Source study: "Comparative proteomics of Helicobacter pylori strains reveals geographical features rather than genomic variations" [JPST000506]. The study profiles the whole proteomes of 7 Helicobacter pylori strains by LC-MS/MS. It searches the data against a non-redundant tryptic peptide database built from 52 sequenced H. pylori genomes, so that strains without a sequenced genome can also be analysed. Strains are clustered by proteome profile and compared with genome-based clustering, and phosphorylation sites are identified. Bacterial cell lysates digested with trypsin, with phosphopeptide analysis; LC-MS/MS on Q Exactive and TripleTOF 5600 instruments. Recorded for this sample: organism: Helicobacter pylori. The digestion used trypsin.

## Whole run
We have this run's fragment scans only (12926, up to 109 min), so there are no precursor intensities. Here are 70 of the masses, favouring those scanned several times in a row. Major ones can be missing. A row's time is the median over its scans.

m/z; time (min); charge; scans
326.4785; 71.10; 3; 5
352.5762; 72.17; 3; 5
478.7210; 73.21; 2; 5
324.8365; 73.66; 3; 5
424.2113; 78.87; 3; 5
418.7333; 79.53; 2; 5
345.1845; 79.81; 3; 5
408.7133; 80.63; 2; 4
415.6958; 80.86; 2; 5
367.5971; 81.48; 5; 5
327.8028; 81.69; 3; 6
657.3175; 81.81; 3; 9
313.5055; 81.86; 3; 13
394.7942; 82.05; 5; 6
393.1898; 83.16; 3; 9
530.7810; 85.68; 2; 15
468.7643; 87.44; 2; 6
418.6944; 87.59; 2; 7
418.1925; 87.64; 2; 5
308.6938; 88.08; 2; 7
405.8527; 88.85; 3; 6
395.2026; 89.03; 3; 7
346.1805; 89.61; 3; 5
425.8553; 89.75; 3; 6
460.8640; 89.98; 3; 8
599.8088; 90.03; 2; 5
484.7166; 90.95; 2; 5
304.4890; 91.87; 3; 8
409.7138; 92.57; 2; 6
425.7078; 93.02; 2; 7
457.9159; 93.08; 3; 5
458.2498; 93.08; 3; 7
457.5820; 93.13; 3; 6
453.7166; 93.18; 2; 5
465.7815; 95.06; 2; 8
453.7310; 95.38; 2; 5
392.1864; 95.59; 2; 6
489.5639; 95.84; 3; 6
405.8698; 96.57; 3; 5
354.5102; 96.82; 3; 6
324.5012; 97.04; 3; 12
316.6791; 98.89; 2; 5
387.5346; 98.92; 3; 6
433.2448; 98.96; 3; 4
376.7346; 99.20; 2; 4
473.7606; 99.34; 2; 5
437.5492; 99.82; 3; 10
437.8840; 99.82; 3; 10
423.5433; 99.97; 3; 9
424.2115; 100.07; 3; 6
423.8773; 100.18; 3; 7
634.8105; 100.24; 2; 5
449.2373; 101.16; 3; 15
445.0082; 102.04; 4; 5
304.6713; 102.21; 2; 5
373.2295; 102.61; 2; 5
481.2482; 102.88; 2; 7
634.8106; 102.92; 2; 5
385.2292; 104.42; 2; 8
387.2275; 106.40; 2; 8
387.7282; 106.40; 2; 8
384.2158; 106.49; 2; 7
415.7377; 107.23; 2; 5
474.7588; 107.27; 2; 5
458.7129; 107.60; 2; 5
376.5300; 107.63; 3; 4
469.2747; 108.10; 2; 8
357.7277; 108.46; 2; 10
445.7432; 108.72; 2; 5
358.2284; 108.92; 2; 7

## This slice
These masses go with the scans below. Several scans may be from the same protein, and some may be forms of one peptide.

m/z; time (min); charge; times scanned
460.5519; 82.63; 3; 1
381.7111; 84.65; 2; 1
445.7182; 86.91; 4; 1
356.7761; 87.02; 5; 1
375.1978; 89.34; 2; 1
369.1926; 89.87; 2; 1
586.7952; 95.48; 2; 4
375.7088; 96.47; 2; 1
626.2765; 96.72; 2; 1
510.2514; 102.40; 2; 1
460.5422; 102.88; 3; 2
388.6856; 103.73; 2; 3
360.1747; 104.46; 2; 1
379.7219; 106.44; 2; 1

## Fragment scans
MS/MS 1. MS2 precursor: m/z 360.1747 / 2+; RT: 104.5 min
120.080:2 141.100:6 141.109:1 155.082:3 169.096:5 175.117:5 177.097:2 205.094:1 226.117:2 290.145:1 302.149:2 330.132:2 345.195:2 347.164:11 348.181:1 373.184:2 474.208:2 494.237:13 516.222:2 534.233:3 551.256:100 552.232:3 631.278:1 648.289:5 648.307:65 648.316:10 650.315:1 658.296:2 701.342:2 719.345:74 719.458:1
Peptide call: APGFGDR
Estimated confidence: 0.99
Source protein: Chaperonin GroEL (groEL, P42383)
Identified fragments: immonium F 120.080; a2 141.100; internal-PG 155.082; b2 169.096; y1 175.117; b3 226.117; y2 290.145; internal-PGF 302.149; y3 347.164; b4 373.184; y4 494.237; y5-NH3 534.233; y5 551.256; y6-NH3 631.278; y6 648.307; precursor 719.345

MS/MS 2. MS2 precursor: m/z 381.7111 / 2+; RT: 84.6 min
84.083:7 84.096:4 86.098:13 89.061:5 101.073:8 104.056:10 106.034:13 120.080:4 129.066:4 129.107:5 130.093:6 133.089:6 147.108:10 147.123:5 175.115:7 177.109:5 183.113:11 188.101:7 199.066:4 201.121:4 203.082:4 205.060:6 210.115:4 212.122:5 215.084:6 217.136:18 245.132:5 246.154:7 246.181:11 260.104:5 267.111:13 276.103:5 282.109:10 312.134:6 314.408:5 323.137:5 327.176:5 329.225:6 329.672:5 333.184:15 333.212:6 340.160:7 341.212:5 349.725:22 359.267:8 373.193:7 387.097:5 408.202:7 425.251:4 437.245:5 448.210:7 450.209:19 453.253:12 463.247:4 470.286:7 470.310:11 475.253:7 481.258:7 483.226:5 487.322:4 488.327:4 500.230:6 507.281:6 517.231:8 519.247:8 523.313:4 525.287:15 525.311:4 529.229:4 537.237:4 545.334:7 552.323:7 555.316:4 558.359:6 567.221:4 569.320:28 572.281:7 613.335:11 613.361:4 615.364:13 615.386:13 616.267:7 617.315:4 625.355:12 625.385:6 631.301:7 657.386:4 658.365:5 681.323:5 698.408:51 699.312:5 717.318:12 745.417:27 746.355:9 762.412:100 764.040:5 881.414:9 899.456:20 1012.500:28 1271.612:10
Peptide call: M[Oxidation]GAQLVK
Estimated confidence: 0.75
Source protein: Chaperonin GroEL (groEL, P42383), if the peptide is right
Identified fragments: immonium L/I 86.098; y2 246.181; b3 276.103; b4-CH4SO 340.160; y3 359.267; precursor-NH3++ 373.193; y4 487.322; y5 558.359; y6 615.386

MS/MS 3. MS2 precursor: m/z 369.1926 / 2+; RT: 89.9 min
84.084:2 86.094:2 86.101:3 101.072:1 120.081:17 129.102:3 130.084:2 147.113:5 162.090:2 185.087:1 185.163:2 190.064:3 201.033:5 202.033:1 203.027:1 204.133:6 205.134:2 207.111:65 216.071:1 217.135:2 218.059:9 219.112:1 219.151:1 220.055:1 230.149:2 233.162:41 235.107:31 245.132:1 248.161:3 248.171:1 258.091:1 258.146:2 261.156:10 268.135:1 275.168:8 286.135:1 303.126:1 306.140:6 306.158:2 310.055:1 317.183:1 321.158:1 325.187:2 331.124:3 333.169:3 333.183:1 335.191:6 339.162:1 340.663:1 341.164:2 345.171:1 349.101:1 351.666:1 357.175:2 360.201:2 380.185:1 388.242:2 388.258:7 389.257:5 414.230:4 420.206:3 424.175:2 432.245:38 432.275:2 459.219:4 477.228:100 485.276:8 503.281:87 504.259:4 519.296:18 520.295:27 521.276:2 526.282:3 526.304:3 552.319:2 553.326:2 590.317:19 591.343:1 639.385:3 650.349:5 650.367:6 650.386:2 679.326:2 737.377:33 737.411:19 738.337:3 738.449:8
Peptide call: SFAPSTK
Estimated confidence: 0.98
Source protein: D-lactate dehydrogenase (cytochrome) (HGK51_05840, A0ABD7CDB4)
Identified fragments: immonium F 120.081; y1-H2O 129.102; y1-NH3 130.084; y1 147.113; a2 207.111; y2-H2O 230.149; b2 235.107; y2 248.161; y3-H2O 317.183; y3 335.191; internal-APST 357.175; y4-H2O 414.230; y4 432.245; y5-H2O 485.276; y5 503.281; y6 650.349; precursor 737.377

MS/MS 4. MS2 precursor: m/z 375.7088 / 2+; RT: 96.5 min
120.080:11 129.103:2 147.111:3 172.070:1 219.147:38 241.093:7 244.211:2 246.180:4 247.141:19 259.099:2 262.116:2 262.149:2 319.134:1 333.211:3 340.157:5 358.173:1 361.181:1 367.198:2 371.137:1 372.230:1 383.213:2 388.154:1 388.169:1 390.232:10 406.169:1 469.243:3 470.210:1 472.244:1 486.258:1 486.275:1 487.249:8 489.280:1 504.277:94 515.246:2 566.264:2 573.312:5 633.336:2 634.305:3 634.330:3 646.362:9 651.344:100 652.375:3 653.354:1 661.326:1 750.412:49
Peptide call: VFNGSVK
Estimated confidence: 0.99
Source protein: Large ribosomal subunit assembly factor BipA (bipA, O25225)
Identified fragments: immonium F 120.080; y1 147.111; internal-NG 172.070; a2 219.147; internal-NGS-H2O 241.093; y2 246.180; b2 247.141; internal-NGS 259.099; internal-FN 262.116; y3 333.211; b3 361.181; precursor-NH3++ 367.198; y4-H2O 372.230; y4 390.232; internal-FNGS 406.169; y5-H2O 486.275; y5-NH3 487.249; y5 504.277; y6-H2O 633.336; y6-NH3 634.330; y6 651.344; precursor 750.412

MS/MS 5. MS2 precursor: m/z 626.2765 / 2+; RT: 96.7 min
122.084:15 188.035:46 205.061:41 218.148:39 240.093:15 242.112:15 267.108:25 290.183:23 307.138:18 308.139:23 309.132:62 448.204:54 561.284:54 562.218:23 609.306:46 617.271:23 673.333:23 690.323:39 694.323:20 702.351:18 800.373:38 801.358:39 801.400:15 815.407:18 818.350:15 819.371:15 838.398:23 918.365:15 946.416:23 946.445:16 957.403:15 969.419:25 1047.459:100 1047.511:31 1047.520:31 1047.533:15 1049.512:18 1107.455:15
Peptide call: GM[Oxidation]TQQELDDAK
Estimated confidence: 0.99
Source protein: Insulinase family protein (HG562_03620, A0AAE7TSN3)
Identified fragments: b2 205.061; y2 218.148; b3-CH4SO 242.112; y4 448.204; y5 561.284; b5 562.218; precursor-H2O++ 617.271; y6 690.323; y7-H2O 800.373; y7-NH3 801.358; y8 946.445; y9 1047.511

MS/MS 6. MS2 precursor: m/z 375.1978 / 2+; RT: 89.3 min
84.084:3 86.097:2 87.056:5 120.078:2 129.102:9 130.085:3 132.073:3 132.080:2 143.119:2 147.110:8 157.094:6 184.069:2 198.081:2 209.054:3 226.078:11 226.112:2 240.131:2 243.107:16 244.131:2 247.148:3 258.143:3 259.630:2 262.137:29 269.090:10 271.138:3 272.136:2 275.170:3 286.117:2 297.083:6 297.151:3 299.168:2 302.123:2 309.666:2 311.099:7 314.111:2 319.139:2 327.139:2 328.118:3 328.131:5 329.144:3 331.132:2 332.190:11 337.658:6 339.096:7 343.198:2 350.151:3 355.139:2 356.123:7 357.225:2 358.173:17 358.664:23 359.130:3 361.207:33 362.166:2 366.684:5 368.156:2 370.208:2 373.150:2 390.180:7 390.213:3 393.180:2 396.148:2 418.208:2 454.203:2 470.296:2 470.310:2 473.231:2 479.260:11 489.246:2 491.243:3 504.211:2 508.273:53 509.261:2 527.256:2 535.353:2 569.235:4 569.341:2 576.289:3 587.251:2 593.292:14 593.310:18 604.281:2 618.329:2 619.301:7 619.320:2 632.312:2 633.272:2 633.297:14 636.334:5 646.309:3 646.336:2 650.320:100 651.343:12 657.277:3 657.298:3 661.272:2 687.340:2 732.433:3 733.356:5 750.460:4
Peptide call: VGNFGQK
Estimated confidence: 0.99
Source protein: 3'-5' exonuclease (HGK51_03360, A0ABD7CCB3)
Identified fragments: immonium N 87.056; immonium F 120.078; a2 129.102; y1-NH3 130.085; y1 147.110; b2 157.094; y4++ 240.131; y2-NH3 258.143; b3 271.138; y2 275.170; y5++ 297.151; internal-GNF 319.139; y3 332.190; precursor-NH3++ 366.684; a4 390.213; b4 418.208; y4 479.260; y5-NH3 576.289; y5 593.310; y6-NH3 633.297; y6 650.320

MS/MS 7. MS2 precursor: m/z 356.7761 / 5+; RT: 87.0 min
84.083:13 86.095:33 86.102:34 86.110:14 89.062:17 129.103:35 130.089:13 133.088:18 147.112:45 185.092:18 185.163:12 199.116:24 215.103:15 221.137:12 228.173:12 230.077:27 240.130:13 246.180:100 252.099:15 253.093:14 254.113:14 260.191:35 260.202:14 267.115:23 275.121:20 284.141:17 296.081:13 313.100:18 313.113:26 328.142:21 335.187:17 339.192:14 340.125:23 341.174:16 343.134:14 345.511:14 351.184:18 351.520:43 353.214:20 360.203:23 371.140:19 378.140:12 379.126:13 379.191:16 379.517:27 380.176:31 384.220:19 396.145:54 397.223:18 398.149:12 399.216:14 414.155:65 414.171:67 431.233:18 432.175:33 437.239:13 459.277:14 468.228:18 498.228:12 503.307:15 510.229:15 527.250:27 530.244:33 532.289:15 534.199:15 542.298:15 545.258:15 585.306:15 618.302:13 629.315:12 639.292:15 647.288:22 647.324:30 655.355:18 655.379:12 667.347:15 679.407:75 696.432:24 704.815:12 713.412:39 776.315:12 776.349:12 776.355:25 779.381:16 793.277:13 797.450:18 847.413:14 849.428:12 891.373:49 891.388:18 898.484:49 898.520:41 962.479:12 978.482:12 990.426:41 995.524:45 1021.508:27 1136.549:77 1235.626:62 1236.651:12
Peptide call: DNTTIVDGK[Carbamidomethyl]GHSHDVK
Estimated confidence: 0.35
Close rivals: DNTTIVDGKGH[Carbamidomethyl]SHDVK [0.25]; DNTTIVD[Carbamidomethyl]GKGHSHDVK [0.10]
The doubt is over which residue is modified.
Source protein: Chaperonin GroEL (groEL, P42383), if the peptide is right
Identified fragments, taking the likeliest candidate: immonium L/I 86.095; y1-H2O 129.103; y1-NH3 130.089; y1 147.112; b2 230.077; y2 246.180; b3-H2O 313.113; internal-SHD 340.125; y9+++ 341.174; y10+++ 379.517; b4-H2O 414.155; b4 432.175; b5-H2O 527.250; b5 545.258; y5 585.306; y11++ 618.302; y7 779.381; y9 1021.508; y10 1136.549; y11 1235.626

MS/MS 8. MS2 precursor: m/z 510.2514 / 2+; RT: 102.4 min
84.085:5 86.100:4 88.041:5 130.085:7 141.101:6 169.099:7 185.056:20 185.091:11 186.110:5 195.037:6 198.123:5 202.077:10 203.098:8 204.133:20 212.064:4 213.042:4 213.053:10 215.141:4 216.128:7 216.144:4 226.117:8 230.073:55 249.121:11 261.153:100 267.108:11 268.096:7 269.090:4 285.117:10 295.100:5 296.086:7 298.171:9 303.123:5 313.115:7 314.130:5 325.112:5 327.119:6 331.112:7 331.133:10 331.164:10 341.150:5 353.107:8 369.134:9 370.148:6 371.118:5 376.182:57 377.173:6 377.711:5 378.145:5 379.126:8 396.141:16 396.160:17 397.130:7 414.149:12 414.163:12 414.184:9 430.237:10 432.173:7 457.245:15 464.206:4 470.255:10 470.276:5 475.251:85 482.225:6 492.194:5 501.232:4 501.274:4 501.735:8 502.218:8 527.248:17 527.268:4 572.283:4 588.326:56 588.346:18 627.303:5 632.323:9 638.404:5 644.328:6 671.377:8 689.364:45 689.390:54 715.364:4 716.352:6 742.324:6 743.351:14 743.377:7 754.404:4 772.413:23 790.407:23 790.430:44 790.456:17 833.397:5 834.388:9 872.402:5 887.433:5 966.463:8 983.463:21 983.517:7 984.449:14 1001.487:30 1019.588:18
Peptide call: DNTTIVDGK[Carbamidomethyl]
Estimated confidence: 0.60
Close rivals: DNTTIVD[Carbamidomethyl]GK [0.15]
The doubt is over which residue is modified.
Source protein: Chaperonin GroEL (groEL, P42383), if the peptide is right
Identified fragments, taking the likeliest candidate: y1 204.133; b2-H2O 212.064; b2-NH3 213.053; b2 230.073; y2 261.153; b3-H2O 313.115; y3 376.182; b4-H2O 414.163; b4 432.173; y4-H2O 457.245; y4 475.251; precursor-NH3++ 501.735; b5-H2O 527.248; y5 588.326; b6-NH3 627.303; b6 644.328; y6-H2O 671.377; y6 689.390; b7-NH3 742.324; y7-H2O 772.413; y7 790.430; y8-NH3 887.433

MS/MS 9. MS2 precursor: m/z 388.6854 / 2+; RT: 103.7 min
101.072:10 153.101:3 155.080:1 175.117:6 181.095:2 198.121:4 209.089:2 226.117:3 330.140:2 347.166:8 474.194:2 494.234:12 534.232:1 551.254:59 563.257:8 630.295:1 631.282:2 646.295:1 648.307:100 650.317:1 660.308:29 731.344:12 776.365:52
Compared with scan 1, the neutral mass is about 57.02 Da heavier. Shared peaks include that scan's y1, y3, y4, y5 and y6. Moved by the same mass: scan 1's b2 to 226.117.
Peptide call: [Carbamidomethyl]-APGFGDR
Estimated confidence: 0.85
Source protein: Chaperonin GroEL (groEL, P42383)
Identified fragments: a1 101.072; internal-PG 155.080; y1 175.117; a2 198.121; b2 226.117; y3-NH3 330.140; y3 347.166; internal-PGFGD 474.194; y4 494.234; y5-NH3 534.232; y5 551.254; y6-H2O 630.295; y6-NH3 631.282; y6 648.307; precursor 776.365

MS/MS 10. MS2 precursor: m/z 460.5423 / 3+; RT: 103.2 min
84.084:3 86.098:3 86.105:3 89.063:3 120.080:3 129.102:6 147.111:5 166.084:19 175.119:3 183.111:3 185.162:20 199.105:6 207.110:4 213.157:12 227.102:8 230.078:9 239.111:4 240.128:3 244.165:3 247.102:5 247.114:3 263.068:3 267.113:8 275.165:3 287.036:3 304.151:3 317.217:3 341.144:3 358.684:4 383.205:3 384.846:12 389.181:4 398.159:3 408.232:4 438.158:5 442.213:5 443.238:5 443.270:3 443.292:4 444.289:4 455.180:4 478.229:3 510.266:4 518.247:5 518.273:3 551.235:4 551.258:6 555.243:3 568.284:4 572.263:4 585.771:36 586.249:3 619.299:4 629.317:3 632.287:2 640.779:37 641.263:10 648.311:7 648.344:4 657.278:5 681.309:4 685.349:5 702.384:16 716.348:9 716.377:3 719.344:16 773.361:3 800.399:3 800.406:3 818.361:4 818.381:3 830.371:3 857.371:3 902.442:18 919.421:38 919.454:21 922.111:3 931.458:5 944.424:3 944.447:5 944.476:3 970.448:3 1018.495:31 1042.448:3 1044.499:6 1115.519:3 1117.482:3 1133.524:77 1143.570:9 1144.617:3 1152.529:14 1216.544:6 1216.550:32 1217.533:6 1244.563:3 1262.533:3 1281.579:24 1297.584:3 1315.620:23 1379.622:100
Peptide call: VM[Oxidation]DSNDLERER
Estimated confidence: 0.99
Source protein: Large ribosomal subunit assembly factor BipA (bipA, O25225)
Identified fragments: immonium L/I 86.098; y1 175.119; b2 247.114; y3-NH3 443.238; y10++ 640.779; y5 702.384; y6-NH3 800.399; y7 931.458; y8 1018.495; y9-H2O 1115.519; y9 1133.524; y10-CH4SO 1216.550; y10-H2O 1262.533; precursor 1379.622

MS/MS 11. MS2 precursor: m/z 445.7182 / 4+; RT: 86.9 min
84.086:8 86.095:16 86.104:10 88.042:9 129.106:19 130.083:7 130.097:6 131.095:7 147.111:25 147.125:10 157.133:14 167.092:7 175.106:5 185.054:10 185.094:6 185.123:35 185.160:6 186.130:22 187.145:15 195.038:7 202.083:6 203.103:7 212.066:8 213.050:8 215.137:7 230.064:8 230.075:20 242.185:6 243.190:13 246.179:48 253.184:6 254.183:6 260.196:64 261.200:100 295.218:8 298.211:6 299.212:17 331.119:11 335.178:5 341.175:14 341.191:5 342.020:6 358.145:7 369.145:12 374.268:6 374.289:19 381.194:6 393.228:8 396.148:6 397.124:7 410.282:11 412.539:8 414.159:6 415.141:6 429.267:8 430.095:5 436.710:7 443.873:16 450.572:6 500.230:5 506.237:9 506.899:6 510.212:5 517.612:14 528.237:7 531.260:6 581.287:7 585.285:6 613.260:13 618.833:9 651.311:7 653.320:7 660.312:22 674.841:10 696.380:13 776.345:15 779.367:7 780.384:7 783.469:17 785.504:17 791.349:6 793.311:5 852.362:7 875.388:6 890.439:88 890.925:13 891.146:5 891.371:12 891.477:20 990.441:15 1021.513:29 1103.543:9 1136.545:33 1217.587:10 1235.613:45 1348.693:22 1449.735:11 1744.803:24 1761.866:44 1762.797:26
Peptide call: DNTTIVDGKGH[Carbamidomethyl]SHDVK
Estimated confidence: 0.30
Close rivals: DNTTIVDGK[Carbamidomethyl]GHSHDVK [0.30]; DNTTIVDGKGHSH[Carbamidomethyl]DVK [0.05]
The doubt is over which residue is modified.
Source protein: Chaperonin GroEL (groEL, P42383), if the peptide is right
Identified fragments, taking the likeliest candidate: immonium L/I 86.095; y1-NH3 130.083; y1 147.111; a2 202.083; b2-H2O 212.066; b2-NH3 213.050; b2 230.075; y2 246.179; b3 331.119; y9+++ 341.175; y6-H2O++ 381.194; y11+++ 412.539; b4-H2O 414.159; b4-NH3 415.141; b5-NH3 528.237; y5 585.285; y12++ 674.841; y6 779.367; y9 1021.513; y10 1136.545; y11-H2O 1217.587; y11 1235.613; y12 1348.693; y13 1449.735

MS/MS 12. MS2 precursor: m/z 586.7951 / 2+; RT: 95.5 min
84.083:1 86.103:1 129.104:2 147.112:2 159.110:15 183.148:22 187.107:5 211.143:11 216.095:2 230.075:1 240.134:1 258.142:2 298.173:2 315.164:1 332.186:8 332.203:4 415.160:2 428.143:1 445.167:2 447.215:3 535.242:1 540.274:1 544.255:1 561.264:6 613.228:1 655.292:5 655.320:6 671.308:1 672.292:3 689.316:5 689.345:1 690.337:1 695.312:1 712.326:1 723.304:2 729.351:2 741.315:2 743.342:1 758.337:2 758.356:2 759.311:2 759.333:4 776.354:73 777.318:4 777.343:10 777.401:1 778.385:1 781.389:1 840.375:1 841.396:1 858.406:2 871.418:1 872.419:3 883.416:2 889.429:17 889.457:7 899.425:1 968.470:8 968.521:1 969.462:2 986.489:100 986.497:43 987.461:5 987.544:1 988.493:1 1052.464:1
Peptide call: SVPLSQNDGQK
Estimated confidence: 0.99
Source protein: Urease accessory protein UreF (ureF, A0A7K1NZ16)
Identified fragments: y1 147.112; a2 159.110; internal-PL-CO 183.148; b2 187.107; internal-PL 211.143; internal-SQ 216.095; internal-ND 230.075; y2-NH3 258.142; internal-PLS 298.173; y3-NH3 315.164; y3 332.186; internal-SQND 445.167; y4 447.215; internal-PLSQN 540.274; y5 561.264; y6-H2O 671.308; y6-NH3 672.292; y6 689.316; y7-H2O 758.337; y7-NH3 759.333; y7 776.354; b8 841.396; y8-H2O 871.418; y8-NH3 872.419; y8 889.429; y9-H2O 968.470; y9-NH3 969.462; y9 986.489

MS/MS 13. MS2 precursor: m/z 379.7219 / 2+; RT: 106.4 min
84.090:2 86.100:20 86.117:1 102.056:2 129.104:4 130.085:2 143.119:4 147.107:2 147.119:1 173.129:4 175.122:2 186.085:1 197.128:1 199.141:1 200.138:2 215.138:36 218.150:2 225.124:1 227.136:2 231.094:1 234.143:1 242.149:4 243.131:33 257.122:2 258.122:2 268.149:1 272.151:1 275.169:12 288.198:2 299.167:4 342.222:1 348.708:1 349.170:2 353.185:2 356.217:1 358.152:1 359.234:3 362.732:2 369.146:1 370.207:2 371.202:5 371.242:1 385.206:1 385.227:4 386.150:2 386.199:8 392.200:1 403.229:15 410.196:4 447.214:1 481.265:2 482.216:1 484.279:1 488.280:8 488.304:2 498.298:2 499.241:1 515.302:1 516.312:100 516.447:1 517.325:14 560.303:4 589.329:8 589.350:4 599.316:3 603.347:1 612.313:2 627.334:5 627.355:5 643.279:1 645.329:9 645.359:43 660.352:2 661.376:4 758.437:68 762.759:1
Peptide call: LELQGAK
Estimated confidence: 0.60
Close rivals: LEIQGAK [0.35]
Mass alone cannot separate the I and L versions.
Source protein: a variant or close relative of Mechanosensitive ion channel family protein (AM496_00570, A0ABD4B8D3)
Identified fragments, taking the likeliest candidate: immonium E 102.056; y1-NH3 130.085; y2-H2O 200.138; a2 215.138; y2 218.150; b2-H2O 225.124; internal-LQ 242.149; b2 243.131; internal-QGA 257.122; y3 275.169; b3 356.217; internal-LQGA 370.207; y4-NH3 386.199; y4 403.229; b4 484.279; y5 516.312; y6-H2O 627.355; y6 645.359; precursor 758.437

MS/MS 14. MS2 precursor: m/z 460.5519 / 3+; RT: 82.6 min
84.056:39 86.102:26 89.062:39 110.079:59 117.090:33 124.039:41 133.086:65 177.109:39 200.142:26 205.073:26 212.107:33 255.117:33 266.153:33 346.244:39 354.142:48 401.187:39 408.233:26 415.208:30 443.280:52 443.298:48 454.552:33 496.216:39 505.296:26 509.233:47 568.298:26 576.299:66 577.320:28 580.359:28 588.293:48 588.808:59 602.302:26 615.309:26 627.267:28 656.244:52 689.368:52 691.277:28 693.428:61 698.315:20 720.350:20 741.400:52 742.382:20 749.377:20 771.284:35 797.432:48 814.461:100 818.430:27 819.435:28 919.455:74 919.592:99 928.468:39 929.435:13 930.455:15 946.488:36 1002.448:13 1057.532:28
Compared with scan 5, this peptide measures about 128.10 Da heavier. Shifted by that mass: scan 5's y2 to 346.244 (y3 here), y4 to 576.299 (y5 here), y6 to 818.430 (y7 here).
Peptide call: GM[Oxidation]TQQELDDAKK
Estimated confidence: 0.95
Source protein: Insulinase family protein (HG562_03620, A0AAE7TSN3)
Identified fragments: y3 346.244; precursor-H2O+++ 454.552; y5 576.299; y10++ 588.293; b6 691.277; y7 818.430; y7 isotope 819.435; y8-H2O 928.468; y8 946.488; y9-NH3 1057.532

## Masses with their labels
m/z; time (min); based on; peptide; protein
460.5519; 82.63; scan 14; GM[Oxidation]TQQELDDAKK; Insulinase family protein (A0AAE7TSN3)
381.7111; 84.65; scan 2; M[Oxidation]GAQLVK (uncertain); groEL, if the peptide is right
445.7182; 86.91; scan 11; DNTTIVDGKGH[Carbamidomethyl]SHDVK (only a guess); groEL, if the peptide is right
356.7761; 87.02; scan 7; DNTTIVDGK[Carbamidomethyl]GHSHDVK (only a guess); groEL, if the peptide is right
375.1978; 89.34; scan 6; VGNFGQK; 3'-5' exonuclease (A0ABD7CCB3)
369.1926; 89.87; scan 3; SFAPSTK; D-lactate dehydrogenase (cytochrome) (A0ABD7CDB4)
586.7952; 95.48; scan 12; SVPLSQNDGQK; ureF
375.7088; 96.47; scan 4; VFNGSVK; bipA
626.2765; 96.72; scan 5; GM[Oxidation]TQQELDDAK; Insulinase family protein (A0AAE7TSN3)
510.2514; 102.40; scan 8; DNTTIVDGK[Carbamidomethyl] (uncertain); groEL, if the peptide is right
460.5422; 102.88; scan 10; VM[Oxidation]DSNDLERER; bipA
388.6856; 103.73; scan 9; [Carbamidomethyl]-APGFGDR; groEL
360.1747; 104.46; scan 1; APGFGDR; groEL
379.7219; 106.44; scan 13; LELQGAK (I or L uncertain); a variant or close relative of Mechanosensitive ion channel family protein (A0ABD4B8D3)

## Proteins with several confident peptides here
- Scans 4 and 10: 2 peptides of Large ribosomal subunit assembly factor BipA (bipA, O25225). These scans cover residues 41-51 and 225-231 of its 599 residues.
- Scans 5 and 14: 2 peptides of Insulinase family protein (HG562_03620, A0AAE7TSN3). These scans cover residues 348-359 of its 432 residues.